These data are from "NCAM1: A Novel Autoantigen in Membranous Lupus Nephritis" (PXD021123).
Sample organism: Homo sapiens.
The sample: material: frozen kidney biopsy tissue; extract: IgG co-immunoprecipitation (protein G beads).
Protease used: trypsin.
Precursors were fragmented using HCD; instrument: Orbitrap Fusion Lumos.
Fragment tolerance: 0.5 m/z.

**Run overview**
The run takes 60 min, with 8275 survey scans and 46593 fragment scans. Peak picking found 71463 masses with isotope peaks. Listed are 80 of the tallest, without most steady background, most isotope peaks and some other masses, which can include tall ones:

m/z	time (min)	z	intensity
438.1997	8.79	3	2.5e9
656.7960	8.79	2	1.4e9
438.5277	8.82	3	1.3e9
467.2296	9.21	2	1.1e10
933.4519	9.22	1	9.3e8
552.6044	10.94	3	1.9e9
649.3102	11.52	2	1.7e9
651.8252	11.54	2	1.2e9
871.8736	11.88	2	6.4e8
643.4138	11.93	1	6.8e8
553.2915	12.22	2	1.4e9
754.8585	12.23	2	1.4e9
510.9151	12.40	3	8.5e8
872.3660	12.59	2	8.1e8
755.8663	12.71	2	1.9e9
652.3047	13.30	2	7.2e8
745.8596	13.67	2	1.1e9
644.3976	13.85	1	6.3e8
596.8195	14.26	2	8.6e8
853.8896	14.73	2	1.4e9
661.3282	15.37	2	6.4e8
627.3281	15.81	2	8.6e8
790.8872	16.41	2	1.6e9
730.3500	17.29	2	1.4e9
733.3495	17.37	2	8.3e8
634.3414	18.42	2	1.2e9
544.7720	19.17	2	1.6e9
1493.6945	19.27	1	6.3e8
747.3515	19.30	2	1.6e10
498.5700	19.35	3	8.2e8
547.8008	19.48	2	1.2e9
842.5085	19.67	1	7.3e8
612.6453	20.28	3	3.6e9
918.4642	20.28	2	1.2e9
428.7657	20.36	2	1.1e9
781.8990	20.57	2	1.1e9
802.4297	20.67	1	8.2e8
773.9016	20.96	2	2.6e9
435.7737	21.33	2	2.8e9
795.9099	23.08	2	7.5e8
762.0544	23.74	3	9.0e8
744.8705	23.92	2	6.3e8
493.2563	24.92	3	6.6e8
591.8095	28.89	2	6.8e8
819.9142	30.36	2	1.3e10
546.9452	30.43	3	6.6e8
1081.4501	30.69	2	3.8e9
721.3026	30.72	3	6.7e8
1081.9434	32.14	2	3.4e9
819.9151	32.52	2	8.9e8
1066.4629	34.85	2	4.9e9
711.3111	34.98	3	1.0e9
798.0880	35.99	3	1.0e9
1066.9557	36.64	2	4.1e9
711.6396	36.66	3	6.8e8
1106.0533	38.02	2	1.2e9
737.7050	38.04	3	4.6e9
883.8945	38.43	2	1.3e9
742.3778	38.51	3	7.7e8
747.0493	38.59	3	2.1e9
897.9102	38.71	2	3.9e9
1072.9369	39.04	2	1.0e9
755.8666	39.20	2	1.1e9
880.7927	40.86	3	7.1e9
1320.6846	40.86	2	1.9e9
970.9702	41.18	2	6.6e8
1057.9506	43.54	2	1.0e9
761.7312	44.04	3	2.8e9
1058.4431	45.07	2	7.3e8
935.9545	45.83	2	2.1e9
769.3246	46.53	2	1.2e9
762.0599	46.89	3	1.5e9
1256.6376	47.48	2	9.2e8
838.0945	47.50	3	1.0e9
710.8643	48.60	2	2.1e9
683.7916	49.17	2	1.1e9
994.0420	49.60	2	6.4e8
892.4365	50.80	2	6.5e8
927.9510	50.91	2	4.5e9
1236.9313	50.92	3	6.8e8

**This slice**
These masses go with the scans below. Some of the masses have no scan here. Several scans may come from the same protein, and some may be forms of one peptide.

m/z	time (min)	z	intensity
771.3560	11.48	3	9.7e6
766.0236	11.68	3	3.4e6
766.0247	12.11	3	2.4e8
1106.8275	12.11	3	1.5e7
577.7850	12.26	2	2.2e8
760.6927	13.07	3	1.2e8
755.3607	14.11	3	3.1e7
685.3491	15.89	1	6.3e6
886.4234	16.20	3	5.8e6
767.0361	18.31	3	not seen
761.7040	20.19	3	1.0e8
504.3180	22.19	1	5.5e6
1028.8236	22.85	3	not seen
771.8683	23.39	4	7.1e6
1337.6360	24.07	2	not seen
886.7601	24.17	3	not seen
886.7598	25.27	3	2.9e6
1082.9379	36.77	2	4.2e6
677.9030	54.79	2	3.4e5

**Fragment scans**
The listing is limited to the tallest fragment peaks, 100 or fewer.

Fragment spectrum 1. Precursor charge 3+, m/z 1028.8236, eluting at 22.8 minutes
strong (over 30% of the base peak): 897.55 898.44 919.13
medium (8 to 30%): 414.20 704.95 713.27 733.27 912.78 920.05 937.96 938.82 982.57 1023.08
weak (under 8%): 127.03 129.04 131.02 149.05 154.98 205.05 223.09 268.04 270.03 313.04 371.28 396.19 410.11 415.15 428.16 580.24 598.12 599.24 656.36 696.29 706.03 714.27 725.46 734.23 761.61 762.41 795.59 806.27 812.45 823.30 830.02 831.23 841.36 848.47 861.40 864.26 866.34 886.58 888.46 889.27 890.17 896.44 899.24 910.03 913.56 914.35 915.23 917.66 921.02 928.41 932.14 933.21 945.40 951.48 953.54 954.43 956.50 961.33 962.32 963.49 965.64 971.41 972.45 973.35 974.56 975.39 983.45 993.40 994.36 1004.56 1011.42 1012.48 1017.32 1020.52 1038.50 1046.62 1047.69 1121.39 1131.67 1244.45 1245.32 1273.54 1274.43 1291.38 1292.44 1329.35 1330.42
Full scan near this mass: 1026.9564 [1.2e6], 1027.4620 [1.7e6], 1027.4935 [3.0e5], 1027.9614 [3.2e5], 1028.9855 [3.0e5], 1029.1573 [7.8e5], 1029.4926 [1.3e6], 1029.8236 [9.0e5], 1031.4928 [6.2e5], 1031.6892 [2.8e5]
Assignments:
414.20 → y4
713.27 → y7 +P[Oxidation]GE
841.36 → y8 +K
1012.48 → y10 +NG
704.95 → y14++
733.27 → y15++ +G
812.45 → y17++ +TG
897.55 → y19++ +P[Oxidation]G
982.57 → y21++ +GL
919.13 → y29+++
937.96 → y30+++ +G
428.16 → b5
598.12 → b7 +P[Oxidation]G
993.40 → b11
1121.39 → b12 +Q
912.78 → y29-H2O+++
580.24 → b7-H2O
1023.08 → parent-H2O+++
415.15 → y4 isotope
599.24 → b7 isotope
714.27 → y7 isotope
Possible identities: {"GDTGPP[Oxidation]GPQGLQGLP[Oxidation]GTGGPP[Oxidation]GENGKP[Oxidation]GEP[Oxidation]GPK": "70%"}
Source protein: Collagen alpha-1(III) chain (COL3A1, P02461), if the peptide is right

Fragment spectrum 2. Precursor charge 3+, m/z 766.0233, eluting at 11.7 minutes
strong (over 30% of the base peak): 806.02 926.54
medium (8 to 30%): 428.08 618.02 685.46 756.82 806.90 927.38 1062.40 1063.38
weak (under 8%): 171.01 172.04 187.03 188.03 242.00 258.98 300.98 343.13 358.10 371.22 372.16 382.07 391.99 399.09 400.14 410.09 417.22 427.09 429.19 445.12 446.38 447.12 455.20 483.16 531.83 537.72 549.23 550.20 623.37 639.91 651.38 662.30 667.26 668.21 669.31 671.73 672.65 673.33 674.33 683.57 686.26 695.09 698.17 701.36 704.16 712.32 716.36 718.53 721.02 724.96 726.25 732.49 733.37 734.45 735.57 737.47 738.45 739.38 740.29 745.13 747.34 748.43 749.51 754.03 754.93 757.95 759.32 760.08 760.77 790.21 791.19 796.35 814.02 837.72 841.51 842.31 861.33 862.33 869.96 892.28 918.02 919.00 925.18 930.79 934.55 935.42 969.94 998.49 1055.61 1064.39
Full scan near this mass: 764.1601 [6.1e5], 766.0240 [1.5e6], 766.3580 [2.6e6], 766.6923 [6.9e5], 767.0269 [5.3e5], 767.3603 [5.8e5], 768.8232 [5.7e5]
Assignments:
372.16 → y4
1062.40 → y12
685.46 → y15++ +P[Oxidation]GH
806.02 → y18++ +P[Oxidation]GA
926.54 → y21++ +P[Oxidation]GA
300.98 → b3 +GEN
358.10 → b4 +G
445.12 → b5 +S
427.09 → b5-H2O
428.08 → b5-NH3
668.21 → b8-H2O
618.02 → b14++ or y21+++
1063.38 → y12 isotope
Possible identities: {"GENGSP[Oxidation]GAP[Oxidation]GAP[Oxidation]GHP[Oxidation]GPP[Oxidation]GPVGPAGK": "40%", "GENGSP[Oxidation]GAP[Oxidation]GAP[Oxidation]GHP[Oxidation]GPPGP[Oxidation]VGPAGK": "20%", "GENGSP[Oxidation]GAP[Oxidation]GAP[Oxidation]GHP[Oxidation]GP[Oxidation]PGPVGPAGK": "5%"}
Positional isomers that this scan does not fully resolve.
Source protein: Collagen alpha-1(III) chain (COL3A1, P02461), if the peptide is right

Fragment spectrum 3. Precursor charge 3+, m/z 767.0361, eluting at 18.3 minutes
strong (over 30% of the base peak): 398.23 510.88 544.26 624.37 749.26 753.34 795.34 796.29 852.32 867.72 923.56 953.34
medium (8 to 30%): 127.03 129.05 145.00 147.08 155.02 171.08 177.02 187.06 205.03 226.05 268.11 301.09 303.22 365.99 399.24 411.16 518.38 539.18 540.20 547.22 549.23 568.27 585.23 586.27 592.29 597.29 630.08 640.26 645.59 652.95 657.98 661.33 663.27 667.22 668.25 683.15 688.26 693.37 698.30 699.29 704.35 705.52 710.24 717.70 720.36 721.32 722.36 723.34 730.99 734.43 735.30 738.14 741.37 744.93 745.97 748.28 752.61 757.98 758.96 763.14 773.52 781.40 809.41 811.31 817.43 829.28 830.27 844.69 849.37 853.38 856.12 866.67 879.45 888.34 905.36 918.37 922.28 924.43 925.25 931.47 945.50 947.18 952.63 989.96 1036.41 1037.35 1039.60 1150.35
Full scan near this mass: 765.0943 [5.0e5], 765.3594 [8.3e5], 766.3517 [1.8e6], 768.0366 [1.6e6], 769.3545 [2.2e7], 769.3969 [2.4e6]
Assignments:
147.08 → y1 +K
303.22 → y3 +GV
585.23 → y6 +GPQ
698.30 → y7 +P[Oxidation]
852.32 → y9 +GP
923.56 → y10 +A
1036.41 → y11 +P[Oxidation]
704.35 → y16++
781.40 → y18++ +GP
866.67 → y20++ +VA
187.06 → b2 +GE
301.09 → b4 +GG
667.22 → b8
738.14 → b9 +A
129.05 → y1-H2O
226.05 → b3-H2O
398.23 → b5 or y8++
568.27 → b7 or y6-NH3
795.34 → y8 or b10
668.25 → b8 isotope
853.38 → y9 isotope
1037.35 → y11 isotope
Possible identities: {"GEGGPP[Oxidation]GVAGPP[Oxidation]GGSGP[Oxidation]AGPP[Oxidation]GPQGVK": "40%", "GEGGP[Oxidation]PGVAGPP[Oxidation]GGSGP[Oxidation]AGPP[Oxidation]GPQGVK": "10%", "GEGGPP[Oxidation]GVAGPP[Oxidation]GGSGP[Oxidation]AGPPGP[Oxidation]QGVK": "10%"}
Positional isomers that this scan does not fully resolve.
Source protein: Collagen alpha-1(III) chain (COL3A1, P02461), if the peptide is right

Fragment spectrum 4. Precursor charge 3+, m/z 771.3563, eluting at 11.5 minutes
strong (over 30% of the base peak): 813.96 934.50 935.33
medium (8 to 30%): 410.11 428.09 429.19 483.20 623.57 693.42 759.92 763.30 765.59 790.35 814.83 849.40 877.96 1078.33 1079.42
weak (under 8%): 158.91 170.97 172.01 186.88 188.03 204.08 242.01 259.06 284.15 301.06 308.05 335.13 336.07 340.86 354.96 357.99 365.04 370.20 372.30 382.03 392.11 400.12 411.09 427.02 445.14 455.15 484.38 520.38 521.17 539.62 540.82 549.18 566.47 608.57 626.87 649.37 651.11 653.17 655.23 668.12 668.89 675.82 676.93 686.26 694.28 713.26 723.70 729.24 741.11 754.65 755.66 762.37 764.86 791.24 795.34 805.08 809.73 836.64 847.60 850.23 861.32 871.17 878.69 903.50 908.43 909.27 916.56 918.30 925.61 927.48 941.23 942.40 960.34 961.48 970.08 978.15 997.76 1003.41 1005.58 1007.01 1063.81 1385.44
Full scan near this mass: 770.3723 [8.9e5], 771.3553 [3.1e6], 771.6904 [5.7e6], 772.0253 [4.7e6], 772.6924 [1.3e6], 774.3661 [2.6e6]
Assignments:
204.08 → y2 +GK
429.19 → y5 +GPA
795.34 → y9
908.43 → y10 +P[Oxidation]
483.20 → y11++ +G
1078.33 → y12 +P[Oxidation]
1385.44 → y15 +P[Oxidation]GH
693.42 → y15++
813.96 → y18++ +P[Oxidation]GA
849.40 → y19++ +A
877.96 → y20++ +G
934.50 → y21++ +P[Oxidation]
623.57 → y21+++
301.06 → b3 +GEN
357.99 → b4 +G
445.14 → b5 +S
686.26 → b8 +P[Oxidation]GA
427.02 → b5-H2O
428.09 → b5-NH3
668.12 → b8-H2O
765.59 → parent-H2O+++
Possible identities: {"GENGSP[Oxidation]GAP[Oxidation]GAP[Oxidation]GHP[Oxidation]GP[Oxidation]P[Oxidation]GPVGPAGK": "50%", "GENGSP[Oxidation]GAP[Oxidation]GAP[Oxidation]GHP[Oxidation]GPP[Oxidation]GP[Oxidation]VGPAGK": "15%", "GENGSP[Oxidation]GAP[Oxidation]GAP[Oxidation]GHP[Oxidation]GP[Oxidation]PGP[Oxidation]VGPAGK": "5%"}
Positional isomers that this scan does not fully resolve.
Source protein: Collagen alpha-1(III) chain (COL3A1, P02461), if the peptide is right

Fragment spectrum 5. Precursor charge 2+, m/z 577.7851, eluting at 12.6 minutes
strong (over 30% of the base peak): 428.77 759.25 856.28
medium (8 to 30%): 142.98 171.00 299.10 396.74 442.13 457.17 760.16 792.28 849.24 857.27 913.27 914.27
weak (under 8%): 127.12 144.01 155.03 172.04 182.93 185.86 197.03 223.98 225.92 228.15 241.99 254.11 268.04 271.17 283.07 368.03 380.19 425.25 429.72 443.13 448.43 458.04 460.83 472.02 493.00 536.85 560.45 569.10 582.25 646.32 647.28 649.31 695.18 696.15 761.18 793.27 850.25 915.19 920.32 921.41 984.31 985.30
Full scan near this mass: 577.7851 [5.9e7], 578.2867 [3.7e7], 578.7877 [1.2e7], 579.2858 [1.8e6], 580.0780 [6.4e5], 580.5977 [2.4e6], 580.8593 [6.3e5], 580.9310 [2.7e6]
Assignments:
442.13 → y4
646.32 → y6 +GM[Oxidation]
759.25 → y7 +P[Oxidation]
380.19 → y7++
856.28 → y8 +P
428.77 → y8++
913.27 → y9 +G
457.17 → y9++
984.31 → y10 +A
171.00 → b2 +GL
241.99 → b3 +A
299.10 → b4 +G
254.11 → y2-H2O
695.18 → b8-H2O
142.98 → a2
271.17 → a4
443.13 → y4 isotope
647.28 → y6 isotope
696.15 → b8-H2O isotope
760.16 → y7 isotope
857.27 → y8 isotope
914.27 → y9 isotope
985.30 → y10 isotope
Possible identities: {"GLAGPP[Oxidation]GM[Oxidation]P[Oxidation]GPR": "65%", "GLAGPP[Oxidation]GM[Oxidation]PGP[Oxidation]R": "10%"}
Positional isomers that this scan does not fully resolve.
Source protein: Collagen alpha-1(III) chain (COL3A1, P02461), if the peptide is right

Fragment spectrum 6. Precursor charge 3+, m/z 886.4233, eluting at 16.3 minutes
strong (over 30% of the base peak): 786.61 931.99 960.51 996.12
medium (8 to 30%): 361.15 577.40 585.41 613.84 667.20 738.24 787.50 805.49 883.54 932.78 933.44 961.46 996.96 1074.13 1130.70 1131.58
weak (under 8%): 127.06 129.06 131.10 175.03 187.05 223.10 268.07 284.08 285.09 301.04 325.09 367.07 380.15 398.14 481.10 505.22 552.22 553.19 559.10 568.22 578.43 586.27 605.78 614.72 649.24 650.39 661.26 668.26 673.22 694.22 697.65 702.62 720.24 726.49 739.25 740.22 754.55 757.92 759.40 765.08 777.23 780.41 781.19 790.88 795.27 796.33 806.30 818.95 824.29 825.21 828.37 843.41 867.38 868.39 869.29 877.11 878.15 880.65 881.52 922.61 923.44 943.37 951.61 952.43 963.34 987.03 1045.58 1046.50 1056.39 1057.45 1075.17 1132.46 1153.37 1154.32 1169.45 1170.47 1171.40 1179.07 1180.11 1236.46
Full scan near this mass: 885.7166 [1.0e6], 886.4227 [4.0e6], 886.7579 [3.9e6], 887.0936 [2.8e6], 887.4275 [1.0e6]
Assignments: none
Possible identities: not identified

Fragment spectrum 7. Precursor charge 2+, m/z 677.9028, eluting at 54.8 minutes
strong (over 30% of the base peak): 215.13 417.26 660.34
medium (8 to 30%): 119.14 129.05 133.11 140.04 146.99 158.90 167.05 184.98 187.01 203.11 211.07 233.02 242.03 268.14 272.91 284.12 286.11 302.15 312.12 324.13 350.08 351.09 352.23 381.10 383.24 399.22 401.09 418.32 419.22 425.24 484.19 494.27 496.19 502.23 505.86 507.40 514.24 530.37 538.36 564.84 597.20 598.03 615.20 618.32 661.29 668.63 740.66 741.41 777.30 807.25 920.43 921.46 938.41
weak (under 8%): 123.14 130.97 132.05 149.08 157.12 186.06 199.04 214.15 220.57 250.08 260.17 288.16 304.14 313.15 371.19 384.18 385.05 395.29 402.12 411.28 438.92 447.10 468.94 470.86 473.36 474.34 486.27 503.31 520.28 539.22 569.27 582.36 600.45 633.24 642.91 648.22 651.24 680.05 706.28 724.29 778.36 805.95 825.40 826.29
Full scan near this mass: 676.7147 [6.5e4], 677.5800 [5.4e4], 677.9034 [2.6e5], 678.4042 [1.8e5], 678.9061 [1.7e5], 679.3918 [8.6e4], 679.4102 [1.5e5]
Assignments:
132.05 → y1 +L
233.02 → y2 +T
417.26 → y4 +PS
530.37 → y5 +I
215.13 → b2 +LT
401.09 → b3 +W
514.24 → b4 +L
615.20 → b5 +T
825.40 → b7 +PL
938.41 → b8 +I
302.15 → y3-H2O
383.24 → b3-H2O
496.19 → b4-H2O
597.20 → b5-H2O
920.43 → b8-H2O
187.01 → a2
486.27 → a4
158.90 → immonium W
384.18 → b3-H2O isotope
418.32 → y4 isotope
Possible identities: {"LTWLTPLIPSTL": "99%"}
Source protein: NADH-ubiquinone oxidoreductase chain 2 (MT-ND2, P03891)

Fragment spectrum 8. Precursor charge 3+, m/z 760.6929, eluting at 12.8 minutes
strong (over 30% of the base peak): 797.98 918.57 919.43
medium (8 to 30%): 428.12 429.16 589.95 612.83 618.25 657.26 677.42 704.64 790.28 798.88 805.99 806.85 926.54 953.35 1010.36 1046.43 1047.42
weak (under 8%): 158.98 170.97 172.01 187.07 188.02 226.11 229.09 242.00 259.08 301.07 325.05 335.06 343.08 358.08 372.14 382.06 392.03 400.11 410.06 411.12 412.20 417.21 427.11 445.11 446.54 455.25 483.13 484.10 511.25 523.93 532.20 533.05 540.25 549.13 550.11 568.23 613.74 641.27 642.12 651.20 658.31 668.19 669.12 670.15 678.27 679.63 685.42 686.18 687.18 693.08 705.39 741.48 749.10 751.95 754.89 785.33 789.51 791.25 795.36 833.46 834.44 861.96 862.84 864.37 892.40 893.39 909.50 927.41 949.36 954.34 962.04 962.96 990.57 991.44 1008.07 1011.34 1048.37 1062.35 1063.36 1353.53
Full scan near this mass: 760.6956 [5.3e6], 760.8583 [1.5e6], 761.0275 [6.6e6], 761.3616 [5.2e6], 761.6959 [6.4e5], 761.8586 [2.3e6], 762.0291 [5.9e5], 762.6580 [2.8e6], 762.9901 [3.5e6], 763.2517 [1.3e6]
Assignments:
372.14 → y4
795.36 → y9
892.40 → y10 +P
949.36 → y11 +G
1046.43 → y12 +P
1353.53 → y15 +P[Oxidation]GH
677.42 → y15++
797.98 → y18++ +P[Oxidation]GA
833.46 → y19++ +A
861.96 → y20++ +G
918.57 → y21++ +P[Oxidation]
612.83 → y21+++
962.04 → y22++ +S
990.57 → y23++ +G
301.07 → b3 +GEN
358.08 → b4 +G
445.11 → b5 +S
618.25 → b14++
926.54 → b21++
427.11 → b5-H2O
428.12 → b5-NH3
657.26 → b15-H2O++
158.98 → a2
953.35 → y22-NH3++ or y22-H2O++
893.39 → y10 isotope
Possible identities: {"GENGSP[Oxidation]GAP[Oxidation]GAP[Oxidation]GHPGPP[Oxidation]GPVGPAGK": "45%", "GENGSP[Oxidation]GAP[Oxidation]GAP[Oxidation]GHPGPPGP[Oxidation]VGPAGK": "20%", "GENGSP[Oxidation]GAP[Oxidation]GAPGHP[Oxidation]GPP[Oxidation]GPVGPAGK": "5%"}
Positional isomers that this scan does not fully resolve.
Source protein: Collagen alpha-1(III) chain (COL3A1, P02461), if the peptide is right

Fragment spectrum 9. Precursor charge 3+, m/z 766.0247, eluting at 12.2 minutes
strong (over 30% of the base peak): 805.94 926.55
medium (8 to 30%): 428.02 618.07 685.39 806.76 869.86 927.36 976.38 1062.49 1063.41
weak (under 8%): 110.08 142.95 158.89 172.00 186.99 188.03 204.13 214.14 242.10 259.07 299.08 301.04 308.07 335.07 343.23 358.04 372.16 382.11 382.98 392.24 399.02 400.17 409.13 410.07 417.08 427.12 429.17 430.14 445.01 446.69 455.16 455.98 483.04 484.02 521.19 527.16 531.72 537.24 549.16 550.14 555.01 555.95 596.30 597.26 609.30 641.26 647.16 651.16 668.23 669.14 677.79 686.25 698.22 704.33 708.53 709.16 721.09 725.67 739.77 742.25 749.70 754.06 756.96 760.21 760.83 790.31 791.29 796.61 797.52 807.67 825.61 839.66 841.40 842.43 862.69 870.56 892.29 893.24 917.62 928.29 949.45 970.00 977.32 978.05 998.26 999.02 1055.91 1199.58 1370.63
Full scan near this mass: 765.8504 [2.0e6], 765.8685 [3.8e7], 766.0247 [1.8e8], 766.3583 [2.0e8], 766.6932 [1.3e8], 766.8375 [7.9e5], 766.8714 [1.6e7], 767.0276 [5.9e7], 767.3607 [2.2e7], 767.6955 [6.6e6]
Assignments:
641.26 → y7
949.45 → y11
1062.49 → y12 +P[Oxidation]
1199.58 → y13 +H
685.39 → y15++ +P[Oxidation]G
721.09 → y16++ +A
805.94 → y18++ +P[Oxidation]G
841.40 → y19++ +A
869.86 → y20++ +G
926.55 → y21++ +P[Oxidation]
970.00 → y22++ +S
301.04 → b3 +GEN
358.04 → b4 +G
445.01 → b5 +S
549.16 → b13++
427.12 → b5-H2O
428.02 → b5-NH3
668.23 → b8-H2O
618.07 → b14++ or y21+++
110.08 → immonium H
1063.41 → y12 isotope
Possible identities: {"GENGSP[Oxidation]GAP[Oxidation]GAP[Oxidation]GHP[Oxidation]GPPGP[Oxidation]VGPAGK": "45%", "GENGSP[Oxidation]GAP[Oxidation]GAP[Oxidation]GHP[Oxidation]GPP[Oxidation]GPVGPAGK": "30%"}
Positional isomers that this scan does not fully resolve.
Source protein: Collagen alpha-1(III) chain (COL3A1, P02461), if the peptide is right

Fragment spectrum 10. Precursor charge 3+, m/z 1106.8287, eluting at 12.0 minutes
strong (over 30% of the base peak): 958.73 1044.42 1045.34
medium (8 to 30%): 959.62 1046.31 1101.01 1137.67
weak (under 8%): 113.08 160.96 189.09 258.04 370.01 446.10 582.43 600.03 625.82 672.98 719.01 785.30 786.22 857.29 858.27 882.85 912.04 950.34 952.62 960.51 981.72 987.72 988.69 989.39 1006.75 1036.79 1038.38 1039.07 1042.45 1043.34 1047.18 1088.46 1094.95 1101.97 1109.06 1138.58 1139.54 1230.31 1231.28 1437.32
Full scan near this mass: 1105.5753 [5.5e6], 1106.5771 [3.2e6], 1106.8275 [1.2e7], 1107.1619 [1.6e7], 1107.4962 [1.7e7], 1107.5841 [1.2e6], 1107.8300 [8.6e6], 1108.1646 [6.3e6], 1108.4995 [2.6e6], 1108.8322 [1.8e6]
Assignments: none
Possible identities: not identified

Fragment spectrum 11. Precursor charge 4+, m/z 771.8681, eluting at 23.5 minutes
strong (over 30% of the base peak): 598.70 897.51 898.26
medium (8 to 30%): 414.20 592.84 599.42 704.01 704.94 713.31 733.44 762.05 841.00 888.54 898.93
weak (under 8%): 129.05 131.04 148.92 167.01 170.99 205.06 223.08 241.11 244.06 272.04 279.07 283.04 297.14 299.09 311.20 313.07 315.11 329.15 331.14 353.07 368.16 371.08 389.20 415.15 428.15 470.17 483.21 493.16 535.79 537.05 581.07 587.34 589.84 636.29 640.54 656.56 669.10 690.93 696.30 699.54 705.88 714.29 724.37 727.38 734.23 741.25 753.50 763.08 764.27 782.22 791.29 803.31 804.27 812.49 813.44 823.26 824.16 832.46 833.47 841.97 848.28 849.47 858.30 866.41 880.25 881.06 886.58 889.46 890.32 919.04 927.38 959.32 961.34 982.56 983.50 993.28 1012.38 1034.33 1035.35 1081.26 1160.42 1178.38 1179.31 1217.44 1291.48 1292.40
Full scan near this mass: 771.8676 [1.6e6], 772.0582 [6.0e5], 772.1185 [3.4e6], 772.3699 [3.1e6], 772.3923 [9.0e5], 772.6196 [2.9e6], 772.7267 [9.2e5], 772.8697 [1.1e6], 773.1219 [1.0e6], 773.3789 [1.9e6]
Assignments:
244.06 → y2 +PK
414.20 → y4 +P[Oxidation]G
713.31 → y7 +P[Oxidation]GE
898.26 → y9 +GK
1012.38 → y10 +N
704.94 → y14++
733.44 → y15++ +G
762.05 → y16++ +G
841.00 → y18++ +GT
897.51 → y19++ +P[Oxidation]
598.70 → y19+++
331.14 → b4
428.15 → b5 +P
993.28 → b11
1291.48 → b14 +QGL
888.54 → y19-H2O++
592.84 → y19-H2O+++
415.15 → y4 isotope
714.29 → y7 isotope
1292.40 → b14 isotope
Possible identities: {"GDTGPP[Oxidation]GPQGLQGLP[Oxidation]GTGGPP[Oxidation]GENGKP[Oxidation]GEP[Oxidation]GPK": "70%"}
Source protein: Collagen alpha-1(III) chain (COL3A1, P02461), if the peptide is right

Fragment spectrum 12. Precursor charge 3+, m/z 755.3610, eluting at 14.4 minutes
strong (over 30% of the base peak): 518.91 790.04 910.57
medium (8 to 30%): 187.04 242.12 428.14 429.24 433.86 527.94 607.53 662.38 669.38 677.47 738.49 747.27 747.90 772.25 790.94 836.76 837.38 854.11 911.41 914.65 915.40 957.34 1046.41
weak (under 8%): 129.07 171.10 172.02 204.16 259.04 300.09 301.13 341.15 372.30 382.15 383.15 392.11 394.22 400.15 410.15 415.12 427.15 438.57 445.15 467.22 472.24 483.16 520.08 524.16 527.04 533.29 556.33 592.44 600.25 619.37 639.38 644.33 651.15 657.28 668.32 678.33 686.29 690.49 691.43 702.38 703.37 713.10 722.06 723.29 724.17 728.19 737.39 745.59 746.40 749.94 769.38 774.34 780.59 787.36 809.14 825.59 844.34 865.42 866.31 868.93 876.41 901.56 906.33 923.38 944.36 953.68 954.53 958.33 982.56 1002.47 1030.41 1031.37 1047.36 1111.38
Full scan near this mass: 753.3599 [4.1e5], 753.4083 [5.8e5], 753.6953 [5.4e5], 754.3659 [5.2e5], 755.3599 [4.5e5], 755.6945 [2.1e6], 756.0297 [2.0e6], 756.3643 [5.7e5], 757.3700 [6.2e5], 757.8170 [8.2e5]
Assignments:
204.16 → y2 +GK
372.30 → y4 +PA
429.24 → y5 +G
876.41 → y10
1046.41 → y12 +P[Oxidation]G
677.47 → y15++ +P[Oxidation]GH
790.04 → y18++ +PGA
854.11 → y20++ +GA
910.57 → y21++ +P[Oxidation]
607.53 → y21+++
301.13 → b3 +GEN
445.15 → b5 +GS
686.29 → b8 +P[Oxidation]GA
428.14 → b5-NH3
1047.36 → y12 isotope
Possible identities: {"GENGSP[Oxidation]GAPGAP[Oxidation]GHP[Oxidation]GPPGPVGPAGK": "70%"}
Source protein: Collagen alpha-1(III) chain (COL3A1, P02461), if the peptide is right

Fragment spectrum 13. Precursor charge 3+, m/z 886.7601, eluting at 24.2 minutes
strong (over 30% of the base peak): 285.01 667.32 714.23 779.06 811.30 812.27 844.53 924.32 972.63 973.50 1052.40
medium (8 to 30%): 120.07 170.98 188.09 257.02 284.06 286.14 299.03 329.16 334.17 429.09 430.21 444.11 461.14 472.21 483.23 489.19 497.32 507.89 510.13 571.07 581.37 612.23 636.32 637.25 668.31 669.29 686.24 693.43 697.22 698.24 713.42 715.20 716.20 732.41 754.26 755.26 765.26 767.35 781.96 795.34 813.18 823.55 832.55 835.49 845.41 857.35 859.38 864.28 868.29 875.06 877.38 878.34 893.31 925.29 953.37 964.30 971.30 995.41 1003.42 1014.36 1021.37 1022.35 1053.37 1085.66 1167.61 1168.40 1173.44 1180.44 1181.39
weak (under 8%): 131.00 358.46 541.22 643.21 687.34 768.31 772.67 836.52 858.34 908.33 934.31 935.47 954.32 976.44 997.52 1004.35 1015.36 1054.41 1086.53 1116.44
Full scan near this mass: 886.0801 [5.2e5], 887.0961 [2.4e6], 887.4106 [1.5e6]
Assignments:
329.16 → y3 +GPR
497.32 → y5 +PA
667.32 → y7 +P[Oxidation]G
754.26 → y8 +S
811.30 → y9 +G
995.41 → y11 +AI
1052.40 → y12 +G
1180.44 → y13 +Q
767.35 → y17++
844.53 → y19++ +PG
972.63 → y22++ +P[Oxidation]GS
1085.66 → y25++ +PGA
489.19 → b5
643.21 → b7 +PG
714.23 → b8 +A
971.30 → b11 +P[Oxidation]GS
832.55 → b19++
697.22 → b8-NH3
924.32 → y10 or b21++
953.37 → b11-H2O or b22++
120.07 → immonium F
668.31 → y7 isotope
698.24 → b8-NH3 isotope
715.20 → b8 isotope
755.26 → y8 isotope
812.27 → y9 isotope
1053.37 → y12 isotope
1181.39 → y13 isotope
Possible identities: {"GFP[Oxidation]GNPGAP[Oxidation]GSPGPAGQQGAIGSP[Oxidation]GPAGPR": "70%"}
Source protein: Collagen alpha-1(III) chain (COL3A1, P02461), if the peptide is right

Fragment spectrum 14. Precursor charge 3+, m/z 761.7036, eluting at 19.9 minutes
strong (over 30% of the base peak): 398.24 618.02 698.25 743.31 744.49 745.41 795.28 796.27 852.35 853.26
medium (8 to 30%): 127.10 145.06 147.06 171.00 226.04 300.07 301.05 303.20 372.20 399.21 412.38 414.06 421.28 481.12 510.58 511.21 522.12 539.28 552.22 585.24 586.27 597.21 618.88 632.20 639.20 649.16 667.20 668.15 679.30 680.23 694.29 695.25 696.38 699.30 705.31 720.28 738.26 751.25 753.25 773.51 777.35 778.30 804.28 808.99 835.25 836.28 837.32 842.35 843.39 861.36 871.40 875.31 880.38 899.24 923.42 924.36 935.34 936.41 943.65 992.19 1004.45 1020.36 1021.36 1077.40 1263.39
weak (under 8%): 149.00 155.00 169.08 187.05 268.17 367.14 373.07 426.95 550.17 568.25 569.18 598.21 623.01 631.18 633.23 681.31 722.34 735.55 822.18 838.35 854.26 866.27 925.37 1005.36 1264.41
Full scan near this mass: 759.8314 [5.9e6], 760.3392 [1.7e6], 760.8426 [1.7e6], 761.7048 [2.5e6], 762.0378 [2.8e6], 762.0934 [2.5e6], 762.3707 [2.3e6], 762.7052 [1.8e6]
Assignments:
147.06 → y1 +K
303.20 → y3 +GV
585.24 → y6 +GPQ
698.25 → y7 +P[Oxidation]
852.35 → y9 +GP
923.42 → y10 +A
1077.40 → y12 +GP
539.28 → y12++
696.38 → y16++
773.51 → y18++ +GP
808.99 → y19++ +A
943.65 → y22++ +P[Oxidation]GV
992.19 → y23++ +P
187.05 → b2 +GE
667.20 → b8
738.26 → b9 +A
1263.39 → b16
632.20 → b16++
169.08 → b2-H2O
226.04 → b3-H2O
550.17 → b7-H2O
649.16 → b8-H2O
720.28 → b9-H2O
511.21 → b6 or y5-NH3
744.49 → b19++ or y17++
777.35 → y8-H2O or b10-H2O
795.28 → b10 or y8
1020.36 → y24++ or y11
668.15 → b8 isotope
699.30 → y7 isotope
853.26 → y9 isotope
924.36 → y10 isotope
1264.41 → b16 isotope
Possible identities: {"GEGGPP[Oxidation]GVAGPP[Oxidation]GGSGPAGPP[Oxidation]GPQGVK": "45%", "GEGGP[Oxidation]PGVAGPP[Oxidation]GGSGPAGPP[Oxidation]GPQGVK": "25%"}
Positional isomers that this scan does not fully resolve.
Source protein: Collagen alpha-1(III) chain (COL3A1, P02461), if the peptide is right

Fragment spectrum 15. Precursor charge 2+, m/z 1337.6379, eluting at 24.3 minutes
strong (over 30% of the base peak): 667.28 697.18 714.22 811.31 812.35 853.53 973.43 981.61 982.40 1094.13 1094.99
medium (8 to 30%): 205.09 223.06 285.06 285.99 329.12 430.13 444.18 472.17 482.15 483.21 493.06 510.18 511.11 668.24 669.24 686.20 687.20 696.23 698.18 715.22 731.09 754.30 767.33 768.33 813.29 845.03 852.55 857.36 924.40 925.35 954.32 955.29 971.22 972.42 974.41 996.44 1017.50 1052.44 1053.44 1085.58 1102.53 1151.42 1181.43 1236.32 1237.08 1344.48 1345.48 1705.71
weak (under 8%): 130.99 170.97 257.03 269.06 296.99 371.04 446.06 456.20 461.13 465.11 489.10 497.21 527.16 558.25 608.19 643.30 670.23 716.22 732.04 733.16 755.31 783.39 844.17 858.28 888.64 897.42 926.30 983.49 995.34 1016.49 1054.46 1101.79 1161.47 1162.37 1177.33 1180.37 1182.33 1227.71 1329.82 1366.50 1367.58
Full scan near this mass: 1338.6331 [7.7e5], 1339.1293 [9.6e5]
Assignments:
329.12 → y3 +GPR
497.21 → y5 +PA
667.28 → y7 +P[Oxidation]G
754.30 → y8 +S
811.31 → y9 +G
924.40 → y10 +I
995.34 → y11 +A
1052.44 → y12 +G
767.33 → y17++
852.55 → y19++ +P[Oxidation]G
1016.49 → y23++
205.09 → b2 +GF
489.10 → b5 +P[Oxidation]GN
643.30 → b7 +PG
714.22 → b8 +A
971.22 → b11 +P[Oxidation]GS
1366.50 → b16
472.17 → b5-NH3
696.23 → b8-H2O
697.18 → b8-NH3
954.32 → b11-NH3
461.13 → a5
558.25 → a6
686.20 → a8
668.24 → y7 isotope
715.22 → b8 isotope
755.31 → y8 isotope
812.35 → y9 isotope
925.35 → y10 isotope
1053.44 → y12 isotope
1367.58 → b16 isotope
Possible identities: {"GFP[Oxidation]GNPGAP[Oxidation]GSP[Oxidation]GPAGQQGAIGSP[Oxidation]GPAGPR": "55%", "GFPGNP[Oxidation]GAP[Oxidation]GSP[Oxidation]GPAGQQGAIGSP[Oxidation]GPAGPR": "15%"}
Positional isomers that this scan does not fully resolve.
Source protein: Collagen alpha-1(III) chain (COL3A1, P02461), if the peptide is right

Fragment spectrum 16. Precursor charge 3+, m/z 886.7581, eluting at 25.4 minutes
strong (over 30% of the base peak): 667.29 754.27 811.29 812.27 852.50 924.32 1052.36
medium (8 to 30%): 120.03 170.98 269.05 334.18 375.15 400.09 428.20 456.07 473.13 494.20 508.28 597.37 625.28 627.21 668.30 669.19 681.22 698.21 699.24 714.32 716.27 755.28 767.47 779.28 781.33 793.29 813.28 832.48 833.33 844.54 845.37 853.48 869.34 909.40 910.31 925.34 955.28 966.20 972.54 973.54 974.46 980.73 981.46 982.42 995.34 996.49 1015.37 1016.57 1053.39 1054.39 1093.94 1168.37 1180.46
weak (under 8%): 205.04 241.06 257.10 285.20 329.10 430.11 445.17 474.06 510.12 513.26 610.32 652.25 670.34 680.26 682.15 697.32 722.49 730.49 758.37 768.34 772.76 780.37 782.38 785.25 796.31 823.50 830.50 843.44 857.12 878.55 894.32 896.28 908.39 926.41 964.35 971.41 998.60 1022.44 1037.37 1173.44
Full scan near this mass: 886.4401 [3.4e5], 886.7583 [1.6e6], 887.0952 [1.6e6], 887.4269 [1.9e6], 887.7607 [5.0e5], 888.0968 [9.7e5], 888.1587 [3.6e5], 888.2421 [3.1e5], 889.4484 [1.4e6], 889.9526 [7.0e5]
Assignments:
329.10 → y3 +GPR
400.09 → y4 +A
513.26 → y5 +P[Oxidation]
257.10 → y5++
667.29 → y7 +PG
334.18 → y7++
754.27 → y8 +S
995.34 → y11 +AIG
1052.36 → y12 +G
1180.46 → y13 +Q
767.47 → y17++
852.50 → y19++ +P[Oxidation]G
980.73 → y22++ +P[Oxidation]GS
1093.94 → y25++ +PGA
205.04 → b2 +GF
473.13 → b5 +PGN
627.21 → b7 +PG
698.21 → b8 +A
955.28 → b11 +P[Oxidation]GS
832.48 → b19++
456.07 → b5-NH3
680.26 → b8-H2O
681.22 → b8-NH3
793.29 → b9-H2O or y9-H2O
811.29 → y9 or b9
120.03 → immonium F
474.06 → b5 isotope
668.30 → y7 isotope
682.15 → b8-NH3 isotope
699.24 → b8 isotope
755.28 → y8 isotope
1053.39 → y12 isotope
Possible identities: {"GFPGNPGAP[Oxidation]GSP[Oxidation]GPAGQQGAIGSPGP[Oxidation]AGPR": "35%", "GFPGNPGAP[Oxidation]GSP[Oxidation]GPAGQQGAIGSP[Oxidation]GPAGPR": "30%"}
Positional isomers that this scan does not fully resolve.
Source protein: Collagen alpha-1(III) chain (COL3A1, P02461), if the peptide is right

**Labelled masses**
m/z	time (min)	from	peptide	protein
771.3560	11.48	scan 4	GENGSP[Oxidation]GAP[Oxidation]GAP[Oxidation]GHP[Oxidation]GP[Oxidation]P[Oxidation]GPVGPAGK (uncertain)	COL3A1, if the peptide is right
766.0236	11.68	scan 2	GENGSP[Oxidation]GAP[Oxidation]GAP[Oxidation]GHP[Oxidation]GPP[Oxidation]GPVGPAGK (only a guess)	COL3A1, if the peptide is right
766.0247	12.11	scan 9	GENGSP[Oxidation]GAP[Oxidation]GAP[Oxidation]GHP[Oxidation]GPPGP[Oxidation]VGPAGK (only a guess)	COL3A1, if the peptide is right
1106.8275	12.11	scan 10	no label	-
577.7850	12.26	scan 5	GLAGPP[Oxidation]GM[Oxidation]P[Oxidation]GPR (uncertain)	COL3A1, if the peptide is right
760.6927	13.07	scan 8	GENGSP[Oxidation]GAP[Oxidation]GAP[Oxidation]GHPGPP[Oxidation]GPVGPAGK (only a guess)	COL3A1, if the peptide is right
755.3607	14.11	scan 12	GENGSP[Oxidation]GAPGAP[Oxidation]GHP[Oxidation]GPPGPVGPAGK (uncertain)	COL3A1, if the peptide is right
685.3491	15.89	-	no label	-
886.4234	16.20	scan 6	no label	-
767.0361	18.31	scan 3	GEGGPP[Oxidation]GVAGPP[Oxidation]GGSGP[Oxidation]AGPP[Oxidation]GPQGVK (only a guess)	COL3A1, if the peptide is right
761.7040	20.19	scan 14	GEGGPP[Oxidation]GVAGPP[Oxidation]GGSGPAGPP[Oxidation]GPQGVK (only a guess)	COL3A1, if the peptide is right
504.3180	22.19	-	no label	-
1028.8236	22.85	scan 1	GDTGPP[Oxidation]GPQGLQGLP[Oxidation]GTGGPP[Oxidation]GENGKP[Oxidation]GEP[Oxidation]GPK (uncertain)	COL3A1, if the peptide is right
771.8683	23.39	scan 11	GDTGPP[Oxidation]GPQGLQGLP[Oxidation]GTGGPP[Oxidation]GENGKP[Oxidation]GEP[Oxidation]GPK (uncertain)	COL3A1, if the peptide is right
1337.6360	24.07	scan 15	GFP[Oxidation]GNPGAP[Oxidation]GSP[Oxidation]GPAGQQGAIGSP[Oxidation]GPAGPR (uncertain)	COL3A1, if the peptide is right
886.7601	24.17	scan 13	GFP[Oxidation]GNPGAP[Oxidation]GSPGPAGQQGAIGSP[Oxidation]GPAGPR (uncertain)	COL3A1, if the peptide is right
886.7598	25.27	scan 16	GFPGNPGAP[Oxidation]GSP[Oxidation]GPAGQQGAIGSPGP[Oxidation]AGPR (only a guess)	COL3A1, if the peptide is right
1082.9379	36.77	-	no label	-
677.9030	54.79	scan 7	LTWLTPLIPSTL	MT-ND2